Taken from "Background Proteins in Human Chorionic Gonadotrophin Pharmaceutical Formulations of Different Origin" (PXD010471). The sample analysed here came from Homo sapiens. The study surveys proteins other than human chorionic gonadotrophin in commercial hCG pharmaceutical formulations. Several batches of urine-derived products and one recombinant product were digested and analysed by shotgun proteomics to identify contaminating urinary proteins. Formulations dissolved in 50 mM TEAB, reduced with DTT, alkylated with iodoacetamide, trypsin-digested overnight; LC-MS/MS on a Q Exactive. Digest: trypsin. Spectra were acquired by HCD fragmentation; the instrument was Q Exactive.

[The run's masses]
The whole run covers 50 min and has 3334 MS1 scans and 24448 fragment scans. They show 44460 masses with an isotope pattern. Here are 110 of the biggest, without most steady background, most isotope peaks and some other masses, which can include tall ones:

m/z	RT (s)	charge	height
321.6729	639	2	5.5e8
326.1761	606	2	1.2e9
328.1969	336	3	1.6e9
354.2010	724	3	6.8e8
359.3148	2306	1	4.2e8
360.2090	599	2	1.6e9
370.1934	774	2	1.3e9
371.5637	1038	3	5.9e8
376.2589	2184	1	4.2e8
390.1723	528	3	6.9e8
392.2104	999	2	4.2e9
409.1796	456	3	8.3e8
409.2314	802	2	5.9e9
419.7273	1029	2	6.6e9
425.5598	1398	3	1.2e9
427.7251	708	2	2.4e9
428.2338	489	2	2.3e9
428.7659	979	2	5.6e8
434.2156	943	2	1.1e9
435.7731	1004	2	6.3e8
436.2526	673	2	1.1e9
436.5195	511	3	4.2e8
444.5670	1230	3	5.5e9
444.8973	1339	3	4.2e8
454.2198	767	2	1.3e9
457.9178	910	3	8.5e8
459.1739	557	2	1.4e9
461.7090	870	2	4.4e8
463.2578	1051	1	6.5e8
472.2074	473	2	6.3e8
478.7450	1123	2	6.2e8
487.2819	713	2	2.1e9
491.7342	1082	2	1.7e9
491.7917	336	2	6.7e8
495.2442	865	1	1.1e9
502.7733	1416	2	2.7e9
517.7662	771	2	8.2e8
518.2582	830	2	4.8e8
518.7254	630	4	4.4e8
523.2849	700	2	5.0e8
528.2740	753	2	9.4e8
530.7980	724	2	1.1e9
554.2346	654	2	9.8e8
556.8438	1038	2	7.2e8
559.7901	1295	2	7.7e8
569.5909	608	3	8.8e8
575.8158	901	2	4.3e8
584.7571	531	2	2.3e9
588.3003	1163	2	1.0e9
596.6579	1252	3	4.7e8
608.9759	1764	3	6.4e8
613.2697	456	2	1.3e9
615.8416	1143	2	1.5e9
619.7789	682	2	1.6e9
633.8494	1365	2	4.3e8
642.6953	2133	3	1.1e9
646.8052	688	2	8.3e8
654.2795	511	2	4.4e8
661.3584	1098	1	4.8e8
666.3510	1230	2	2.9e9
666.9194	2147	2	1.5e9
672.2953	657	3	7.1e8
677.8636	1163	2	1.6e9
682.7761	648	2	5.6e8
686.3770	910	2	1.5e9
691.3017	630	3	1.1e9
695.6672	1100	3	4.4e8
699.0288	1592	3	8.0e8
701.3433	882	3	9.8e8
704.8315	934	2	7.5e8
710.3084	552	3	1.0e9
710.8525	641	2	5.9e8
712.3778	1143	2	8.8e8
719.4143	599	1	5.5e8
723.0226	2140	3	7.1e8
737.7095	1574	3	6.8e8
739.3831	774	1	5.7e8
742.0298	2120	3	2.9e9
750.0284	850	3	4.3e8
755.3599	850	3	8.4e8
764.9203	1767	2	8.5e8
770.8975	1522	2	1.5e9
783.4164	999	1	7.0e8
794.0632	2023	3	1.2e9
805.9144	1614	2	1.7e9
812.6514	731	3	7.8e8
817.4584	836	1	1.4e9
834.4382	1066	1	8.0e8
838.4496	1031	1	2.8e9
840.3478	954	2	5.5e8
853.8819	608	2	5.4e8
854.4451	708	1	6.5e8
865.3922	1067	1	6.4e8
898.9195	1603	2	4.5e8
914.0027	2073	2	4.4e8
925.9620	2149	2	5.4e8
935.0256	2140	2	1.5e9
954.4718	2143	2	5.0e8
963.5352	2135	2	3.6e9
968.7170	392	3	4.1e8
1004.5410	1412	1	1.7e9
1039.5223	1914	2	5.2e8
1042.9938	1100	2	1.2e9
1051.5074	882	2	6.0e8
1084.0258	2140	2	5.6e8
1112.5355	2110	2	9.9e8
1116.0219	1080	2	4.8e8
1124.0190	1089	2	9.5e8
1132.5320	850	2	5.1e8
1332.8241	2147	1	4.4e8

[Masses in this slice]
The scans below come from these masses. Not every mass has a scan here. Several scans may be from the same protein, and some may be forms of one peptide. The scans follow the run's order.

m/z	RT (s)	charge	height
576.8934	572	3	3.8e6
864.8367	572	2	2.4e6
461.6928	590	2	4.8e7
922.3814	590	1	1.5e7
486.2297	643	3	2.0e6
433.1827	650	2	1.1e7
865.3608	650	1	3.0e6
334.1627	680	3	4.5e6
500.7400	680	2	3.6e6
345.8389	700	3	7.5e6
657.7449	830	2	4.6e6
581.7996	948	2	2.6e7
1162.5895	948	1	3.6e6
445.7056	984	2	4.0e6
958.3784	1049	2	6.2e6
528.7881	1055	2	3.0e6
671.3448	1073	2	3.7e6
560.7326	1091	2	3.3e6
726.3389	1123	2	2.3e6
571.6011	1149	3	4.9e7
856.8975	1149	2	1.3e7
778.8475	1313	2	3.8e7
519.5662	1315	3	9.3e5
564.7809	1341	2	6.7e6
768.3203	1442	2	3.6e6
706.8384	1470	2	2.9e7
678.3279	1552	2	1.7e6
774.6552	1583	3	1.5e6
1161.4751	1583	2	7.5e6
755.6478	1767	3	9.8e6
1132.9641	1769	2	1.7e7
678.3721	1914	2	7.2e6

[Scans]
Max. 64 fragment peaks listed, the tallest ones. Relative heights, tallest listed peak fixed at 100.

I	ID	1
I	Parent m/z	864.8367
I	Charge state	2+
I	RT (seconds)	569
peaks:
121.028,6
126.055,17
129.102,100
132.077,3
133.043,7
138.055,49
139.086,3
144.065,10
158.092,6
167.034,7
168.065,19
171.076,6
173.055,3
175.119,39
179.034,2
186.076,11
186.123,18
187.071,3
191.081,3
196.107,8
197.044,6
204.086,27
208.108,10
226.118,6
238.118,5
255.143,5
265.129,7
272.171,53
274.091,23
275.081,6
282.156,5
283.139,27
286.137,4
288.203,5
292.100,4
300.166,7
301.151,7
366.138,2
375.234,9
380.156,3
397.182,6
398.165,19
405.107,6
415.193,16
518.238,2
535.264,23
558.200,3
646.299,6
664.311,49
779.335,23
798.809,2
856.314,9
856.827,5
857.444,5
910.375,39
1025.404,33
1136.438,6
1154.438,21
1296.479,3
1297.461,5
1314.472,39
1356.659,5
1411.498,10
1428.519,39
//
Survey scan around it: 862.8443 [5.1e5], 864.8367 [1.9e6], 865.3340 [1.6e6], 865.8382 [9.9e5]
Peaks accounted for: 133.043 Imm-C(cam), 158.092 y1-NH3, 173.055 b2, 175.119 y1, 186.123 GK internal, 275.081 NC(cam) internal, 283.139 b3-H2O, 288.203 y2, 300.166 GKN internal, 301.151 b3, 375.234 y3, 397.182 b4-H2O, 398.165 b4-NH3, 405.107 C(cam)ED internal, 415.193 b4, 518.238 y4-NH3, 535.264 y4, 558.200 b5-NH3, 646.299 y5-H2O, 664.311 y5, 779.335 y6, 798.809 y13-NH3++, 856.314 p-NH3++, 910.375 y7, 1025.404 y8, 1136.438 y9-H2O, 1154.438 y9, 1297.461 y10-NH3, 1314.472 y10, 1411.498 y11-NH3, 1428.519 y11
Possible peptides:
1. DGKNC(cam)EDMDEC(cam)SIR, probability 0.99

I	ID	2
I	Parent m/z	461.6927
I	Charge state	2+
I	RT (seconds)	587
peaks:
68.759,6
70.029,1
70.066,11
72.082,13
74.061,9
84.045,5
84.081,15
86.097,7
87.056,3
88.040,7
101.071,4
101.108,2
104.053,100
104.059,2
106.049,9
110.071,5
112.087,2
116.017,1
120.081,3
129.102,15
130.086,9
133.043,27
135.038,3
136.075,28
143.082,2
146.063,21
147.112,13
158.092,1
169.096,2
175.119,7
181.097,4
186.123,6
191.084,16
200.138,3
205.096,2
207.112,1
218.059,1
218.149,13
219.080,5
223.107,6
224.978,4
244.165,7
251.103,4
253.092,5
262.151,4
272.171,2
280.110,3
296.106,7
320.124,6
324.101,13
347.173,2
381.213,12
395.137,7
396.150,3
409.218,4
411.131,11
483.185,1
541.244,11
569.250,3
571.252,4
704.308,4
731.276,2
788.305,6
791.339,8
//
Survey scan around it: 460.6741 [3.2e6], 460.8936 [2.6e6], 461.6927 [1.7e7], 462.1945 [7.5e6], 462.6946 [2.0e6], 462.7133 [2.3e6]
Peaks accounted for: 84.081 Imm-K-NH3, 101.108 Imm-K, 104.053 Imm-M, 129.102 y1-H2O, 130.086 y1-NH3, 133.043 Imm-C(cam), 136.075 Imm-Y, 147.112 y1, 191.084 a2, 200.138 y2-H2O, 218.149 y2, 219.080 b2, 223.107 SY-CO internal, 251.103 SY internal, 296.106 YC(cam)-CO internal, 324.101 YC(cam) internal, 381.213 y3, 395.137 C(cam)YA internal, 411.131 SYC(cam) internal, 541.244 y4, 704.308 y5, 791.339 y6
Possible peptides:
1. MSYC(cam)YAK, probability 0.99

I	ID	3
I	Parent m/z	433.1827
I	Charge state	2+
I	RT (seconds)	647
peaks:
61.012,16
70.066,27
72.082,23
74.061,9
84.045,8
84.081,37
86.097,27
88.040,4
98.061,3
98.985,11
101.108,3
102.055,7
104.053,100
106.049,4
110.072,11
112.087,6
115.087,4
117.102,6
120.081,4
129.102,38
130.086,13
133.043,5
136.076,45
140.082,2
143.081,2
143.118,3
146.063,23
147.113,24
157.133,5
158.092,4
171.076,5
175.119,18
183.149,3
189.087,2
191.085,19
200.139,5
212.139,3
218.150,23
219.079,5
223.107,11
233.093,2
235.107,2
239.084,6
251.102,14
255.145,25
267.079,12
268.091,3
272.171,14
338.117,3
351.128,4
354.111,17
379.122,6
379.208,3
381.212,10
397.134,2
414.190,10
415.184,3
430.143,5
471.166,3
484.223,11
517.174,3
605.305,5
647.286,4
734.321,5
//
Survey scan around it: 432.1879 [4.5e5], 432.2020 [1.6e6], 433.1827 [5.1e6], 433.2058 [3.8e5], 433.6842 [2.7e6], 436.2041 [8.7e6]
Relative to scan 2, this peptide measures about 57.02 Da lighter. Recurring here: scan 2's b2, y1, y2 and y3. Shifted by that mass: scan 2's y4 to 484.223, y5 to 647.286, y6 to 734.321.
Peaks accounted for: 84.081 Imm-K-NH3, 101.108 Imm-K, 104.053 Imm-M, 129.102 y1-H2O, 130.086 y1-NH3, 136.076 Imm-Y, 147.113 y1, 191.085 a2, 200.139 y2-H2O, 218.150 y2, 219.079 b2, 338.117 CYA internal, 354.111 SYC internal, 381.212 y3, 430.143 YCY internal, 484.223 y4, 517.174 SYCY internal, 647.286 y5, 734.321 y6
Possible peptides:
1. MSYCYAK, probability 0.99

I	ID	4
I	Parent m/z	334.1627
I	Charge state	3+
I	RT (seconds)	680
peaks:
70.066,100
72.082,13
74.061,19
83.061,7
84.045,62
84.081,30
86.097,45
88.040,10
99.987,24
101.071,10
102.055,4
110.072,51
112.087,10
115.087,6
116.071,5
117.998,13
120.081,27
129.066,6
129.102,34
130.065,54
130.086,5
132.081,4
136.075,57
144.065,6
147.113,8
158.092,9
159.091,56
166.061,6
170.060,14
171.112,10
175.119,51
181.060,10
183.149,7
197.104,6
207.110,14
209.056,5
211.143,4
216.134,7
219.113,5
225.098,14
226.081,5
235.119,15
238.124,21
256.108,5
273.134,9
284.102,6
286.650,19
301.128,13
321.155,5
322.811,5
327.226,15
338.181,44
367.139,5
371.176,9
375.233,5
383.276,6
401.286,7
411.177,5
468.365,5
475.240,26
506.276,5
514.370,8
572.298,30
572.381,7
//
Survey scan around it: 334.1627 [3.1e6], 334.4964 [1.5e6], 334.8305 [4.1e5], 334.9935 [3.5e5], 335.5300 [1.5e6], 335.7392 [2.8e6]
Peaks accounted for: 70.066 Imm-P, 84.045 Imm-Q-NH3, 101.071 a1, 110.072 Imm-H, 112.087 Imm-R-NH3, 136.075 Imm-Y, 158.092 y1-NH3, 159.091 Imm-W, 175.119 y1, 225.098 b2-H2O, 226.081 b2-NH3, 235.119 PH internal, 238.124 y3++, 273.134 NW-CO internal, 286.650 y4++, 301.128 NW internal, 321.155 y2-NH3, 338.181 y2, 371.176 y5-NH3++, 411.177 b3-H2O, 475.240 y3, 572.298 y4
Possible peptides:
1. QNWPHYR, probability 0.95

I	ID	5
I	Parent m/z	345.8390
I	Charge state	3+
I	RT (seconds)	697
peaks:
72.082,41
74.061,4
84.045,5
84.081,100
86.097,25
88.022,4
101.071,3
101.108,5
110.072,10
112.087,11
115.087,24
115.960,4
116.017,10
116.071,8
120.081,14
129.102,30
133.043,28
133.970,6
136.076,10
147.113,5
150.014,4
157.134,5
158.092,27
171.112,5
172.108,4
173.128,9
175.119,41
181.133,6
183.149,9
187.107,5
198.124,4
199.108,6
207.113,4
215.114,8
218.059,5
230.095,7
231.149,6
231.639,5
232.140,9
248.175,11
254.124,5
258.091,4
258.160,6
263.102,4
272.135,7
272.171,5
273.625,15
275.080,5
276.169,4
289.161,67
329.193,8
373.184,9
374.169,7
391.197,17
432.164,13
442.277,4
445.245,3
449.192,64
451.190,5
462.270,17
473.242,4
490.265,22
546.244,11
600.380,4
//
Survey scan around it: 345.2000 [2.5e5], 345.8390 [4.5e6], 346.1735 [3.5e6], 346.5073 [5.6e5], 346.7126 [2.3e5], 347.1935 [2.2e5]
Peaks accounted for: 72.082 Imm-V, 84.081 Imm-K-NH3, 101.108 a1, 112.087 Imm-R-NH3, 120.081 Imm-F, 133.043 Imm-C(cam), 158.092 y1-NH3, 175.119 y1, 215.114 y2-NH3, 218.059 C(cam)G internal, 230.095 PC(cam)-CO internal, 232.140 y2, 248.175 a2, 258.091 PC(cam) internal, 258.160 b2-H2O, 263.102 FD internal, 272.135 y3-NH3, 273.625 y5++, 275.080 C(cam)GG internal, 276.169 b2, 289.161 y3, 373.184 b3-H2O, 374.169 b3-NH3, 391.197 b3, 432.164 y4-NH3, 449.192 y4, 462.270 a4, 473.242 b4-NH3, 490.265 b4, 546.244 y5
Possible peptides:
1. KFDVPC(cam)GGR, probability 0.99

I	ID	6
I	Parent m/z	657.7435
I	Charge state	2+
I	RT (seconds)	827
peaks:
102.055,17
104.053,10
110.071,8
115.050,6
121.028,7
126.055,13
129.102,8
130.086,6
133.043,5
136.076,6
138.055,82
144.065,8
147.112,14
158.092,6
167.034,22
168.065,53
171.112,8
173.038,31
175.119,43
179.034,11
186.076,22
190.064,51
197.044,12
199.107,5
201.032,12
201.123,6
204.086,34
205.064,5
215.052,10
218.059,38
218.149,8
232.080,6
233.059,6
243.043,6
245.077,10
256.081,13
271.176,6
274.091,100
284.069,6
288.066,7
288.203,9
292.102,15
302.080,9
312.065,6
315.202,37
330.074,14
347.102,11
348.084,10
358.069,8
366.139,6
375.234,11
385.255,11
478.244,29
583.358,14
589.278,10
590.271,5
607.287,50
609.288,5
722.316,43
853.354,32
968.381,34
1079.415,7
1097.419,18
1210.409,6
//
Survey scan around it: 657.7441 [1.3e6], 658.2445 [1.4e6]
Relative to scan 1, this peptide measures about 414.19 Da lighter. Recurring here: that scan's y1, y2 and y3.
Peaks accounted for: 102.055 Imm-E, 104.053 Imm-M, 158.092 y1-NH3, 175.119 y1, 190.064 a2, 201.032 b2-NH3, 218.059 b2, 271.176 y2-NH3, 288.203 y2, 330.074 b3-NH3, 347.102 b3, 348.084 CED internal, 375.234 y3, 478.244 y4, 589.278 y5-H2O, 607.287 y5, 722.316 y6, 853.354 y7, 968.381 y8, 1079.415 y9-H2O, 1097.419 y9
Possible peptides:
1. NCEDMDECSIR, probability 0.99

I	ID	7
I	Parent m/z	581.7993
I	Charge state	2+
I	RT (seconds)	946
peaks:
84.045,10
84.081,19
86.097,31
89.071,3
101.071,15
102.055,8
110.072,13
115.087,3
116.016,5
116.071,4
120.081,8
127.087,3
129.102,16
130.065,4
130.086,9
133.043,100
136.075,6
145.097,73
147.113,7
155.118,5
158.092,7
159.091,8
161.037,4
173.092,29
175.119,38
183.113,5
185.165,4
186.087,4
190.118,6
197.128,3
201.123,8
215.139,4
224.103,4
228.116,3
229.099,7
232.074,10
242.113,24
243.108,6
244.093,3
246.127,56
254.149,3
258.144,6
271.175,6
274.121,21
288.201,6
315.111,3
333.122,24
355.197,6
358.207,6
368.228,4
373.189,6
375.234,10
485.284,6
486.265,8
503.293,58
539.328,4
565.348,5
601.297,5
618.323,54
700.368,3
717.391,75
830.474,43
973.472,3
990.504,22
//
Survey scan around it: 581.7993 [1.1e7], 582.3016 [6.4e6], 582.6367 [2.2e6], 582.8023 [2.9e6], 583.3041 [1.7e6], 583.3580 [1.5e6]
Peaks accounted for: 84.045 Imm-Q-NH3, 86.097 Imm-L/I, 101.071 Imm-Q, 133.043 Imm-C(cam), 145.097 a2, 158.092 y1-NH3, 173.092 b2, 175.119 y1, 183.113 SL-H2O internal, 201.123 SL internal, 232.074 AC(cam) internal, 244.093 DQ internal, 246.127 C(cam)L-CO internal, 271.175 y2-NH3, 274.121 C(cam)L internal, 288.201 y2, 315.111 b3-H2O, 333.122 b3, 358.207 y3-NH3, 373.189 C(cam)LV internal, 375.234 y3, 485.284 y4-H2O, 486.265 y4-NH3, 503.293 y4, 601.297 y5-NH3, 618.323 y5, 700.368 y6-NH3, 717.391 y6, 830.474 y7, 973.472 y8-NH3, 990.504 y8
Possible peptides:
1. TAC(cam)LVDQSLR, probability 0.99

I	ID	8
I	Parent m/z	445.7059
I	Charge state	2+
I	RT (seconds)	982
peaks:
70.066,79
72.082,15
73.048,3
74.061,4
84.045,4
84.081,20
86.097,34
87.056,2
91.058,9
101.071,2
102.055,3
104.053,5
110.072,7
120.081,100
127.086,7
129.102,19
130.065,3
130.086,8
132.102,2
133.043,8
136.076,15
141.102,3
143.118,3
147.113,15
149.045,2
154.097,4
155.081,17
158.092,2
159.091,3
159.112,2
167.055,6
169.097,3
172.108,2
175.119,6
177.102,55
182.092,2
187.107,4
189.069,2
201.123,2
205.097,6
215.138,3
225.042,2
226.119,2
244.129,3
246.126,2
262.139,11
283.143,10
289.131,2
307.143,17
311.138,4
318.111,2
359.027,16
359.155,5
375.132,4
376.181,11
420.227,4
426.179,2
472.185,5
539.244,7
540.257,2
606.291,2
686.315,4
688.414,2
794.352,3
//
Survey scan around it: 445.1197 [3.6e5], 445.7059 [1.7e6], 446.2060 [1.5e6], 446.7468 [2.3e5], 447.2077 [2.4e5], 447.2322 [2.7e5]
Peaks accounted for: 84.081 Imm-K-NH3, 87.056 Imm-N, 120.081 Imm-F, 129.102 y1-H2O, 130.086 y1-NH3, 136.076 Imm-Y, 147.113 y1, 177.102 a2, 205.097 b2, 244.129 y2-H2O, 262.139 y2, 359.155 y3-NH3, 376.181 y3, 539.244 y4, 686.315 y5
Possible peptides:
1. GFFYNDK, probability 0.85
2. something unlisted, probability 0.15

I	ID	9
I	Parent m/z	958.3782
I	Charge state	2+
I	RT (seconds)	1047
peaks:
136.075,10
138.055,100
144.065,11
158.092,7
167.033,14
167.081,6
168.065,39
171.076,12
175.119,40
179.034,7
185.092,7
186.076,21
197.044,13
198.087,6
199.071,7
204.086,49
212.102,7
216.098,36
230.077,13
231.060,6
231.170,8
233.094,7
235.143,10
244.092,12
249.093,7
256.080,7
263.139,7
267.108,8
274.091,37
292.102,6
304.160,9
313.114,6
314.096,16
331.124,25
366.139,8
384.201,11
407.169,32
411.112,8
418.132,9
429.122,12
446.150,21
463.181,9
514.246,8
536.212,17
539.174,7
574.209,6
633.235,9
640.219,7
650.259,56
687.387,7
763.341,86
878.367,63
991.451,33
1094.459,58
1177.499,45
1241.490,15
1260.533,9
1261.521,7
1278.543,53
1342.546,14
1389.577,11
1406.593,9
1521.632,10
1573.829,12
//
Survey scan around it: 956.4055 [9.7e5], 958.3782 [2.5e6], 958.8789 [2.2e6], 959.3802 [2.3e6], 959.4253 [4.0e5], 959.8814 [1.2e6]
Peaks accounted for: 158.092 y1-NH3, 175.119 y1, 198.087 b2-H2O, 199.071 b2-NH3, 216.098 b2, 230.077 ND internal, 231.060 DD internal, 244.092 DQ internal, 304.160 y2, 313.114 b3-H2O, 314.096 b3-NH3, 331.124 b3, 407.169 y3, 429.122 b4-NH3, 446.150 b4, 536.212 y4, 574.209 b5, 633.235 y5-NH3, 650.259 y5, 763.341 y6, 878.367 y7, 991.451 y8, 1094.459 y9, 1177.499 y10-CH4SO, 1241.490 y10, 1278.543 y11-CH4SO, 1342.546 y11, 1406.593 y12-CH4SO, 1521.632 y13-CH4SO
Possible peptides:
1. TNDDQTM(ox)CLDINECER, probability 0.99

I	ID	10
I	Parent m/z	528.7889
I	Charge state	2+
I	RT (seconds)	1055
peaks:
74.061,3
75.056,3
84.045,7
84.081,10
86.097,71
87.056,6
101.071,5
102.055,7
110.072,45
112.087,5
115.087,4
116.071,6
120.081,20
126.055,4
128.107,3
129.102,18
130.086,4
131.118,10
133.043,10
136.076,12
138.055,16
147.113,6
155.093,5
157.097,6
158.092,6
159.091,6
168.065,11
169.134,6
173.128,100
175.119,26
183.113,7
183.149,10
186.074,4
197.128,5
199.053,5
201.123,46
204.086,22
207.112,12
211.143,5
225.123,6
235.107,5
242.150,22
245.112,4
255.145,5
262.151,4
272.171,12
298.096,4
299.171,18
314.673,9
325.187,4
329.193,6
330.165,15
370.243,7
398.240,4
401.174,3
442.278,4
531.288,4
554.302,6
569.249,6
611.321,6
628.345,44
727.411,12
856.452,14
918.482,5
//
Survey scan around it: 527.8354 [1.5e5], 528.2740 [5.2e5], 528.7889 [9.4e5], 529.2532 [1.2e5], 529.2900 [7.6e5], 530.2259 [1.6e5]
Peaks accounted for: 84.045 Imm-E-H2O, 86.097 Imm-L/I, 87.056 Imm-N, 102.055 Imm-E, 112.087 Imm-R-NH3, 158.092 y1-NH3, 169.134 VP-CO internal, 173.128 a2, 175.119 y1, 183.113 b2-H2O, 183.149 PL-CO internal, 197.128 VP internal, 201.123 b2, 211.143 PL internal, 314.673 y5++, 325.187 PLN internal, 330.165 b3, 401.174 y3-NH3, 531.288 y4, 628.345 y5, 727.411 y6, 856.452 y7
Possible peptides:
1. SIEVPLNER, probability 0.99

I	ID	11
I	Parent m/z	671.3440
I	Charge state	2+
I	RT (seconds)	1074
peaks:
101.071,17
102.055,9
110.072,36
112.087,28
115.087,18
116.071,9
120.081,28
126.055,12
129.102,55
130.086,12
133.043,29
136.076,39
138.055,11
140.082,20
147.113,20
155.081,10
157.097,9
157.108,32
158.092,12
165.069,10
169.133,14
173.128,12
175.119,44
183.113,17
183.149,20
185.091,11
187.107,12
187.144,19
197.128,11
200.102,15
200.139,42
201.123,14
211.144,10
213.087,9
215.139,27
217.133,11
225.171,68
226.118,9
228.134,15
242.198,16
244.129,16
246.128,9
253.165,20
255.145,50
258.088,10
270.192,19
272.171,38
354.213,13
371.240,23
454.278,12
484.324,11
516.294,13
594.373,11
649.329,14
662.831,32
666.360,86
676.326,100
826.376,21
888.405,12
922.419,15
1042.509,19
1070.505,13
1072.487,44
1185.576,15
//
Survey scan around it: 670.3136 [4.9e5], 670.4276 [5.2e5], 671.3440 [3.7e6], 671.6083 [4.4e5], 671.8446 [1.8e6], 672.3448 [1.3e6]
Peaks accounted for: 112.087 Imm-R-NH3, 120.081 Imm-F, 133.043 Imm-C(cam), 157.097 PS-CO internal, 157.108 y1-H2O, 158.092 y1-NH3, 175.119 y1, 183.149 LP-CO internal, 185.091 PS internal, 211.144 LP internal, 213.087 PD internal, 242.198 a2, 253.165 b2-NH3, 255.145 y2-NH3, 270.192 b2, 272.171 y2, 454.278 b4, 516.294 y4, 649.329 b6-NH3, 662.831 p-NH3++, 666.360 b6, 676.326 y5, 826.376 b7, 888.405 y7, 1042.509 a9, 1070.505 b9, 1072.487 y9, 1185.576 y10
Possible peptides:
1. RLPSPDC(cam)PFPR, probability 0.99

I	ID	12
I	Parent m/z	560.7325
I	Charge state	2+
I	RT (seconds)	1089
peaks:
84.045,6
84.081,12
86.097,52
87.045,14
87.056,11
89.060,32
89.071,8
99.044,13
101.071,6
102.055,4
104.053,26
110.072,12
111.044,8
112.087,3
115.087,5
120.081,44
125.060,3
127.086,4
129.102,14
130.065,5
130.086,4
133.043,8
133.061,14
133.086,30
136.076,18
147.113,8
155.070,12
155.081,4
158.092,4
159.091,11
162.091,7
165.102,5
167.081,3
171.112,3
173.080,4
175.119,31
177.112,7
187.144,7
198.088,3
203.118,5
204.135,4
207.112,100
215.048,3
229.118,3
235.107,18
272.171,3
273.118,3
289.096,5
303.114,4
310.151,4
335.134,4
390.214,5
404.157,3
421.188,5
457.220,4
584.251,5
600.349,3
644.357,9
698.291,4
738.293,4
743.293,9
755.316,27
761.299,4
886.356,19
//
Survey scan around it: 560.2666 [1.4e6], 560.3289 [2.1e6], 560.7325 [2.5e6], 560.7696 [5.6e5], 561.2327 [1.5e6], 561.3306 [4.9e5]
Peaks accounted for: 87.056 Imm-N, 104.053 Imm-M, 112.087 Imm-R-NH3, 120.081 Imm-F, 136.076 Imm-Y, 158.092 y1-NH3, 175.119 y1, 207.112 a2, 235.107 b2, 273.118 y2-NH3, 303.114 MGN internal, 335.134 GNY internal, 404.157 y3-NH3, 421.188 y3, 584.251 y4, 698.291 y5, 738.293 y6-NH3, 755.316 y6, 886.356 y7
Possible peptides:
1. SFMGNYMDR, probability 0.99

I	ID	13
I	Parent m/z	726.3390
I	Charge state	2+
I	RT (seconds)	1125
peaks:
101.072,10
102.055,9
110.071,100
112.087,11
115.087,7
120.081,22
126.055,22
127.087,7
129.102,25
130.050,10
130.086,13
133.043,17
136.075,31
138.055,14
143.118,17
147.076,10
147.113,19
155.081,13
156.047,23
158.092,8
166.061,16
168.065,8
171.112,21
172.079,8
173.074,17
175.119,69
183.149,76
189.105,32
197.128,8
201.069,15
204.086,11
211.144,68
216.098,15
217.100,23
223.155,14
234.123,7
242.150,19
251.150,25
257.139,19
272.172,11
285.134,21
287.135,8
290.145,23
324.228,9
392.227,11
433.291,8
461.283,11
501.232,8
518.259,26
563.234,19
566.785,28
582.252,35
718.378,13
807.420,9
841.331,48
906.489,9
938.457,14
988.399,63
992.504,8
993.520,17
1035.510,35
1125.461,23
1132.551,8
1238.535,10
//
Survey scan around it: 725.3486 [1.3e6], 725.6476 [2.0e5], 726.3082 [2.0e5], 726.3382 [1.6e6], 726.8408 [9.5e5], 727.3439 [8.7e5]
Peaks accounted for: 101.072 Imm-Q, 102.055 Imm-E, 129.102 y1-H2O, 130.086 y1-NH3, 136.075 Imm-Y, 147.113 y1, 189.105 a2, 217.100 b2, 501.232 y4-NH3, 518.259 y4, 566.785 y10++, 718.378 y6, 938.457 y8, 1035.510 y9
Possible peptides:
1. CICPPGYSLQNEK, probability 0.99

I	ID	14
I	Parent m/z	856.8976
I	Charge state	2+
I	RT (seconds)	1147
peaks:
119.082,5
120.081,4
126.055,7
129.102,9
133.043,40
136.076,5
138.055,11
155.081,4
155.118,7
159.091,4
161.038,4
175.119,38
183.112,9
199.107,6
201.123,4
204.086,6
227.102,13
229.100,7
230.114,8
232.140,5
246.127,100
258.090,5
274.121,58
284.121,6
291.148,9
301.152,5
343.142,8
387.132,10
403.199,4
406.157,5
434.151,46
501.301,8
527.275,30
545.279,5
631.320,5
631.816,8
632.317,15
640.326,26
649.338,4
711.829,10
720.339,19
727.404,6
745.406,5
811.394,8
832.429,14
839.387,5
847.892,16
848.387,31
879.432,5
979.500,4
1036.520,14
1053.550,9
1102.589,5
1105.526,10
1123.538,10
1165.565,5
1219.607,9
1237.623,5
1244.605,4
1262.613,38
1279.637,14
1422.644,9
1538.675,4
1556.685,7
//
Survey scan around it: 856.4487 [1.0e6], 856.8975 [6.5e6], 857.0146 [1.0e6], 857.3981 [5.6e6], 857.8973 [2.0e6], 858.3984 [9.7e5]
Peaks accounted for: 120.081 Imm-F, 133.043 a1, 175.119 y1, 183.112 SL-H2O internal, 199.107 PE-CO internal, 201.123 SL internal, 227.102 PE internal, 246.127 a2, 258.090 C(cam)P internal, 274.121 b2, 284.121 PEG internal, 387.132 C(cam)PE internal, 406.157 a3, 434.151 b3, 527.275 y10++, 545.279 y5-NH3, 631.320 y6-H2O, 631.816 y12-NH3++, 632.317 y6-NH3, 640.326 y12++, 649.338 y6, 711.829 y13-NH3++, 720.339 y13++, 832.429 y8-NH3, 847.892 p-H2O++, 848.387 p-NH3++, 979.500 y9-NH3, 1036.520 y10-NH3, 1053.550 y10, 1165.565 y11-NH3, 1262.613 y12-NH3, 1279.637 y12, 1422.644 y13-NH3, 1538.675 b14
Possible peptides:
1. C(cam)LC(cam)PEGFSLSSSGRR, probability 0.90

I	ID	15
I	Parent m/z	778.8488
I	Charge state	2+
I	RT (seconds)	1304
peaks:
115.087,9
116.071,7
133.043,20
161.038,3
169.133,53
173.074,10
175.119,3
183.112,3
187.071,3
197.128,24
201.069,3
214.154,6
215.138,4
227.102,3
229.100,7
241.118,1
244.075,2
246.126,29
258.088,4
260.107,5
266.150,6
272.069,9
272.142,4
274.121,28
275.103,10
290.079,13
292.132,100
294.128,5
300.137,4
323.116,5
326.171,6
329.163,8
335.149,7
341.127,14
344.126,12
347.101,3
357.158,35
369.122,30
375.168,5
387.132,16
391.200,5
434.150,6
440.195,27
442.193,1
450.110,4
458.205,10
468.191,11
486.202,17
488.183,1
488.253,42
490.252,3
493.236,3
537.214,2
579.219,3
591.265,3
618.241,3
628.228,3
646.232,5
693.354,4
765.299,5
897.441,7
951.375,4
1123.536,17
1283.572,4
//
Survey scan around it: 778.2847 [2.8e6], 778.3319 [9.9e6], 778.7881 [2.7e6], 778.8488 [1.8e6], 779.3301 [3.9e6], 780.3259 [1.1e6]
Relative to scan 14, the neutral mass is about 156.10 Da lighter. Shared peaks include scan 14's b2, b3 and y1. Shifted by that mass: that scan's y6 to 493.236 (y5 here), y10 to 897.441 (y9 here), y12 to 1123.536 (y11 here).
Peaks accounted for: 133.043 a1, 175.119 y1, 246.126 a2, 274.121 b2, 434.150 b3, 493.236 y5, 693.354 y7, 897.441 y9, 951.375 b8, 1123.536 y11, 1283.572 y12
Possible peptides:
1. C(cam)LC(cam)PEGFSLSSSGR, probability 0.99

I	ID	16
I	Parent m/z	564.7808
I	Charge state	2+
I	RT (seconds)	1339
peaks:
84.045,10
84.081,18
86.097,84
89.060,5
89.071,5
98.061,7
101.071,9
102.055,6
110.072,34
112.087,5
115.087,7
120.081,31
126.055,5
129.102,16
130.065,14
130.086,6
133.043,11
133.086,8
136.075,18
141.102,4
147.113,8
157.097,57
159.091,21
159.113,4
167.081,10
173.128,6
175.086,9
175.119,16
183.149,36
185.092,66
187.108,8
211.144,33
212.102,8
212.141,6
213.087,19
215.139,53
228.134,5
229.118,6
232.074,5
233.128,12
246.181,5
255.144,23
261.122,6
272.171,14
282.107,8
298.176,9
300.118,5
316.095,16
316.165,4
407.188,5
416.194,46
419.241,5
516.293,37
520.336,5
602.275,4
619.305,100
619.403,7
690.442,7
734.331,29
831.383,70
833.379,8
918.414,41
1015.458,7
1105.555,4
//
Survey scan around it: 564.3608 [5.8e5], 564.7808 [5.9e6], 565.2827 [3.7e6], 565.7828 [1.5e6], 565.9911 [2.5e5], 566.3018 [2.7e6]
Compared with scan 11, the neutral mass is about 213.13 Da lighter. The peaks in common include scan 11's y1, y2 and y4.
Peaks accounted for: 86.097 Imm-L/I, 112.087 Imm-R-NH3, 120.081 Imm-F, 157.097 PS-CO internal, 167.081 PS-H2O internal, 175.119 y1, 183.149 a2, 185.092 PS internal, 211.144 b2, 213.087 PD internal, 255.144 y2-NH3, 272.171 y2, 282.107 SPD-H2O internal, 298.176 b3, 300.118 SPD internal, 316.095 PDC internal, 407.188 y7-H2O++, 416.194 y7++, 419.241 y3, 516.293 y4, 602.275 y5-NH3, 619.305 y5, 734.331 y6, 831.383 y7, 918.414 y8, 1015.458 y9
Possible peptides:
1. LPSPDCPFPR, probability 0.99

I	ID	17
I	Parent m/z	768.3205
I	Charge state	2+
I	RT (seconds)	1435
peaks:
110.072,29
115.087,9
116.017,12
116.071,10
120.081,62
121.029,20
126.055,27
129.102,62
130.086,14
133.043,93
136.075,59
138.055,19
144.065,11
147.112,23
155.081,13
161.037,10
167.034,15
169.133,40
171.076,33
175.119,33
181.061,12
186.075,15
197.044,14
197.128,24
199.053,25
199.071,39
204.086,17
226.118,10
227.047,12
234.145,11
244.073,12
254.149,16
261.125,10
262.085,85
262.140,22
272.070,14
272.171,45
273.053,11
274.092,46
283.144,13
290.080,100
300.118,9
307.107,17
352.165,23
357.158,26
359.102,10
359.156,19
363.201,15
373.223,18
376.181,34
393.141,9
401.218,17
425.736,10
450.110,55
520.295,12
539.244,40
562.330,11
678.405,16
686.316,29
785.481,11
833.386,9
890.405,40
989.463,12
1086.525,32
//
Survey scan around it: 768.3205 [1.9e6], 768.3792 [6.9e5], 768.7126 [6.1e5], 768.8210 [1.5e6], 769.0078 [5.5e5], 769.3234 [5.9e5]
Compared with scan 8, the neutral mass is about 645.23 Da heavier. Shared peaks include scan 8's y1, y2, y3, y4 and y5.
Peaks accounted for: 120.081 Imm-F, 129.102 y1-H2O, 130.086 y1-NH3, 133.043 a1, 136.075 Imm-Y, 147.112 y1, 169.133 PV-CO internal, 197.128 PV internal, 254.149 PVG internal, 262.085 a2, 262.140 y2, 272.070 b2-H2O, 290.080 b2, 352.165 GFF internal, 357.158 C(cam)PV internal, 359.156 y3-NH3, 376.181 y3, 393.141 YND internal, 401.218 PVGF internal, 450.110 b3, 539.244 y4, 686.316 y5, 833.386 y6, 890.405 y7, 989.463 y8, 1086.525 y9
Possible peptides:
1. C(cam)EC(cam)PVGFFYNDK, probability 0.99

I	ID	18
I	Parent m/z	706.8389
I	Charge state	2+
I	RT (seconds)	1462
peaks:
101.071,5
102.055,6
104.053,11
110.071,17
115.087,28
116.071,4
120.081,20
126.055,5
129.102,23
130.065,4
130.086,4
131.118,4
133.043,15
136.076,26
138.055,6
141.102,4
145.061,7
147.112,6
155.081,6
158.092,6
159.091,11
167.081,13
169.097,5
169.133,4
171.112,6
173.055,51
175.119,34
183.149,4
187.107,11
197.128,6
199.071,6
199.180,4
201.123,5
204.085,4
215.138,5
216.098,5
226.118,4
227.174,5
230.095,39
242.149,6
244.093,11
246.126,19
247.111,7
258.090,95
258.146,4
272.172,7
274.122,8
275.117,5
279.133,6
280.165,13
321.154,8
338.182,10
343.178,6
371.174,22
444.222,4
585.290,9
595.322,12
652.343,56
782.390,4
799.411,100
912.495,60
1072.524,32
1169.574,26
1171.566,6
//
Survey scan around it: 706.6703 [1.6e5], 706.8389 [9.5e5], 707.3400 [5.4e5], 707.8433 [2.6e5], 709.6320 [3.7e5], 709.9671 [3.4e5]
Peaks accounted for: 120.081 Imm-F, 133.043 Imm-C(cam), 136.076 Imm-Y, 141.102 AP-CO internal, 145.061 a2, 158.092 y1-NH3, 169.097 AP internal, 173.055 b2, 175.119 y1, 201.123 TV internal, 216.098 a3, 226.118 GAP internal, 230.095 PC(cam)-CO internal, 244.093 b3, 246.126 C(cam)I-CO internal, 258.090 PC(cam) internal, 258.146 GTV internal, 274.122 C(cam)I internal, 321.154 y2-NH3, 338.182 y2, 371.174 PC(cam)I internal, 585.290 y10++, 595.322 y5, 652.343 y6, 782.390 y7-NH3, 799.411 y7, 912.495 y8, 1072.524 y9, 1169.574 y10
Possible peptides:
1. DGAPC(cam)IFGGTVYR, probability 0.99

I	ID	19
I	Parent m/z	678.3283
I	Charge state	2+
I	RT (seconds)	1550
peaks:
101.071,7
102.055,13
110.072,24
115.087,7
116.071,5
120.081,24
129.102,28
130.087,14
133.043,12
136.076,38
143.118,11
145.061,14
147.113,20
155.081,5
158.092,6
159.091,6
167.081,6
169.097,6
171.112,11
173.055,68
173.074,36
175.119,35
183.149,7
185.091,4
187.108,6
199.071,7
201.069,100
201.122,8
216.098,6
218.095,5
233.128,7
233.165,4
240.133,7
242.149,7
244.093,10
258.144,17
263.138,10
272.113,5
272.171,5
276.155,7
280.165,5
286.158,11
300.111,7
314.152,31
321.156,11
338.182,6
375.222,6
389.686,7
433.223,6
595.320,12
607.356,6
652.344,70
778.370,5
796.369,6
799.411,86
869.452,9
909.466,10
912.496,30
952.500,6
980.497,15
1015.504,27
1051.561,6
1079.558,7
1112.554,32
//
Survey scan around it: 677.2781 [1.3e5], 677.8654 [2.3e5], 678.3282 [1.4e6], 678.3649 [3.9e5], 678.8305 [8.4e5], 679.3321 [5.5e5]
Against scan 18, the neutral mass is about 57.02 Da lighter. Shared peaks include scan 18's b2, b3, y1, y2, y5, y6, y7 and y8. Moved by the same mass: scan 18's y9 to 1015.504, y10 to 1112.554.
Peaks accounted for: 120.081 Imm-F, 136.076 Imm-Y, 145.061 a2, 158.092 y1-NH3, 169.097 AP internal, 173.055 b2, 173.074 PC-CO internal, 175.119 y1, 201.069 PC internal, 201.122 TV internal, 216.098 a3, 240.133 GTV-H2O internal, 244.093 b3, 258.144 GTV internal, 263.138 VY internal, 314.152 PCI internal, 321.156 y2-NH3, 338.182 y2, 595.320 y5, 652.344 y6, 799.411 y7, 912.496 y8, 1015.504 y9, 1112.554 y10
Possible peptides:
1. DGAPCIFGGTVYR, probability 0.99

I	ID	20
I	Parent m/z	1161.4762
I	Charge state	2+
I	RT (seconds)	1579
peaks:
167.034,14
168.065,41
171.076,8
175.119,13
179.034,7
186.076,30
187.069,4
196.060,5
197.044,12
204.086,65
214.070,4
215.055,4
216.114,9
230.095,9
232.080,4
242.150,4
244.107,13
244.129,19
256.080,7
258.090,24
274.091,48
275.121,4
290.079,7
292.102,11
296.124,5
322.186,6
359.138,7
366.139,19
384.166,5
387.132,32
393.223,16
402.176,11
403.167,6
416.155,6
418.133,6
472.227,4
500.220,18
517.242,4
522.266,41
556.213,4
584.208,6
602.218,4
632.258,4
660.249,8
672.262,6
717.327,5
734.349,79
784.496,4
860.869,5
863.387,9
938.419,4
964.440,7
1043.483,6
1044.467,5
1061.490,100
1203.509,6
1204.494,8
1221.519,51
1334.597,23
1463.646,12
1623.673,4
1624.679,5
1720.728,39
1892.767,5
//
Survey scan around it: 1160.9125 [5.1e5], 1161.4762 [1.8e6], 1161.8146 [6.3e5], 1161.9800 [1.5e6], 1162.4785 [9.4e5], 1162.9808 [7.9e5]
Peaks accounted for: 175.119 y1, 187.069 b2, 216.114 GW-CO internal, 230.095 PC(cam)-CO internal, 244.107 GW internal, 258.090 PC(cam) internal, 290.079 C(cam)E internal, 322.186 y2, 359.138 C(cam)PT internal, 387.132 PC(cam)E internal, 393.223 y3, 403.167 C(cam)EL internal, 416.155 GWGD internal, 500.220 PC(cam)EL internal, 522.266 y4, 584.208 b6-H2O, 602.218 b6, 660.249 PC(cam)ELC(cam) internal, 717.327 y6-NH3, 734.349 y6, 860.869 y14++, 863.387 y7, 964.440 y8, 1043.483 y9-H2O, 1044.467 y9-NH3, 1061.490 y9, 1203.509 y10-H2O, 1204.494 y10-NH3, 1221.519 y10, 1334.597 y11, 1463.646 y12, 1623.673 y13, 1624.679 y13 iso1, 1720.728 y14, 1892.767 y16
Possible peptides:
1. GEGWGDPC(cam)ELC(cam)PTEPDEAFR, probability 0.99

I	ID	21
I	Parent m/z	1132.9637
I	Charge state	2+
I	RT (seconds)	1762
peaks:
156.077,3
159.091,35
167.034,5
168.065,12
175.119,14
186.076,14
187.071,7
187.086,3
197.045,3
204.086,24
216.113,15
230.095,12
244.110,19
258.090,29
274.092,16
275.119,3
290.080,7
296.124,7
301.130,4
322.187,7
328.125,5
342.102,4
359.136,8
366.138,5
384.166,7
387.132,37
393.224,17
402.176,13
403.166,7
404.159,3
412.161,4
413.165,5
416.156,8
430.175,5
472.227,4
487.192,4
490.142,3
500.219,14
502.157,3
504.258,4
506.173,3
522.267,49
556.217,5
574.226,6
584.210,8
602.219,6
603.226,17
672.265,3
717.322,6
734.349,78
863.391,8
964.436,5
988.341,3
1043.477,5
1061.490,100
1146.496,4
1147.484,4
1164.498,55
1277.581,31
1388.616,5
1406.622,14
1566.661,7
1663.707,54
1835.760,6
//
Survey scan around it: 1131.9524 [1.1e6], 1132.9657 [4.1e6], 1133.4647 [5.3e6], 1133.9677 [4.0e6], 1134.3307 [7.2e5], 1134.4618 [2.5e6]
Compared with scan 20, this peptide measures about 57.03 Da lighter. Shared peaks include scan 20's y1, y2, y3, y4, y6, y7, y8 and y9. Moved by the same mass: scan 20's y16 to 1835.760 (y15 here).
Peaks accounted for: 159.091 Imm-W, 175.119 y1, 187.071 b2, 301.130 GWG internal, 322.187 y2, 359.136 WGD internal, 387.132 PC(cam)E internal, 393.224 y3, 402.176 a4, 403.166 C(cam)EL internal, 412.161 b4-H2O, 413.165 PDEA internal, 416.156 GWGD internal, 430.175 b4, 500.219 PC(cam)EL internal, 502.157 DPC(cam)E internal, 504.258 y4-H2O, 522.267 y4, 717.322 y6-NH3, 734.349 y6, 863.391 y7, 964.436 y8, 1043.477 y9-H2O, 1061.490 y9, 1835.760 y15
Possible peptides:
1. EGWGDPC(cam)ELC(cam)PTEPDEAFR, probability 0.99

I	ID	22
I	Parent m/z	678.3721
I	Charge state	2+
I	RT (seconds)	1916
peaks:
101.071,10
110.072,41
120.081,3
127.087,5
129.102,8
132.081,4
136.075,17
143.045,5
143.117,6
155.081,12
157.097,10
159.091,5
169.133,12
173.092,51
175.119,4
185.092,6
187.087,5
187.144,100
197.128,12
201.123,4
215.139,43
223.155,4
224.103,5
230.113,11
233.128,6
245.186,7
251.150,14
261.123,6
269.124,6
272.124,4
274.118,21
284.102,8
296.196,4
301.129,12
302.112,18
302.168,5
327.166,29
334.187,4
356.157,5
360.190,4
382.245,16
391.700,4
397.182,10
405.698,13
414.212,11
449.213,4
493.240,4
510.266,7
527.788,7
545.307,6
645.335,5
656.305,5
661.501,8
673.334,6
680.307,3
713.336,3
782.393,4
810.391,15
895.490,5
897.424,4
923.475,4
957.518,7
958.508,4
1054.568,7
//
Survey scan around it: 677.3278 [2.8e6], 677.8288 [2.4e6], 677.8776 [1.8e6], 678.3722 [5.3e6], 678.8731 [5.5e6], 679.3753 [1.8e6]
Peaks accounted for: 101.071 Imm-Q, 110.072 Imm-H, 136.075 Imm-Y, 187.144 a2, 197.128 b2-H2O, 215.139 b2, 245.186 y2, 269.124 PGN internal, 302.168 b3, 356.157 SPGN internal, 382.245 y3, 397.182 PGNQ internal, 414.212 LYH internal, 510.266 PGNQL internal, 527.788 y9++, 545.307 y4, 673.334 PGNQLY internal, 957.518 y8, 1054.568 y9
Possible peptides:
1. TLSPGNQLYHLI, probability 0.99

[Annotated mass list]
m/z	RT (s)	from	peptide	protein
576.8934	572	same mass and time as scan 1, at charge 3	DGKNC(cam)EDMDEC(cam)SIR	FBN1
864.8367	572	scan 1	DGKNC(cam)EDMDEC(cam)SIR	FBN1
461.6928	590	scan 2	MSYC(cam)YAK	FBN1
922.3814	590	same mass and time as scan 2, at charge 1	MSYC(cam)YAK	FBN1
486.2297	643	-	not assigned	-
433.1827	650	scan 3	MSYCYAK	FBN1
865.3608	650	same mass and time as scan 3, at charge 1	MSYCYAK	FBN1
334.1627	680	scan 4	QNWPHYR	PGLYRP1
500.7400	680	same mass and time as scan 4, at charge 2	QNWPHYR	PGLYRP1
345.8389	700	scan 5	KFDVPC(cam)GGR	COL4A2
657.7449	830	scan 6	NCEDMDECSIR	FBN1
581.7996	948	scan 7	TAC(cam)LVDQSLR	THY1
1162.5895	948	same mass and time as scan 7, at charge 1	TAC(cam)LVDQSLR	THY1
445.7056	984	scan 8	GFFYNDK	FBN1
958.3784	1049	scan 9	TNDDQTM(ox)CLDINECER	FBN1
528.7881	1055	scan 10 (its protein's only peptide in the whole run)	SIEVPLNER	IL13RA1 (rests on one peptide)
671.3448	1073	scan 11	RLPSPDC(cam)PFPR	CCN2
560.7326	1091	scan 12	SFMGNYMDR	PGLYRP1
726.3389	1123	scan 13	CICPPGYSLQNEK	FBN1
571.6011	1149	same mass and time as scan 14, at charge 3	C(cam)LC(cam)PEGFSLSSSGRR	FBN1
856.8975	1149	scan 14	C(cam)LC(cam)PEGFSLSSSGRR	FBN1
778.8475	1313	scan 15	C(cam)LC(cam)PEGFSLSSSGR	FBN1
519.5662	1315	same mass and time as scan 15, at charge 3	C(cam)LC(cam)PEGFSLSSSGR	FBN1
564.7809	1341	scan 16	LPSPDCPFPR	CCN2
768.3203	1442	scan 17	C(cam)EC(cam)PVGFFYNDK	FBN1
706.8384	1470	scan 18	DGAPC(cam)IFGGTVYR	CCN2
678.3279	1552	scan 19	DGAPCIFGGTVYR	CCN2
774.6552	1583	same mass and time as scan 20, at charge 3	GEGWGDPC(cam)ELC(cam)PTEPDEAFR	FBN1
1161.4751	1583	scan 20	GEGWGDPC(cam)ELC(cam)PTEPDEAFR	FBN1
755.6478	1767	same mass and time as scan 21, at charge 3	EGWGDPC(cam)ELC(cam)PTEPDEAFR	FBN1
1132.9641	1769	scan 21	EGWGDPC(cam)ELC(cam)PTEPDEAFR	FBN1
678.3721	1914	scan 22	TLSPGNQLYHLI	PGLYRP1

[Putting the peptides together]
- Scans 1, 2, 3, 6, 8, 9, 13, 14, 15, 17, 20 and 21: 11 peptides of Fibrillin-1 (FBN1, P35555). These scans cover residues 566-579, 1791-1802, 1882-1897, 1998-2010, 2038-2052, 2058-2064 and 2089-2108 of its 2871 residues.
- Scans 4, 12 and 22: 3 peptides of Peptidoglycan recognition protein 1 (PGLYRP1, O75594). These scans cover residues 130-138 and 176-194 of its 196 residues.
- Scans 11, 16, 18 and 19: 3 peptides of CCN family member 2 (CCN2, P29279). These scans cover residues 99-111 and 142-152 of its 349 residues.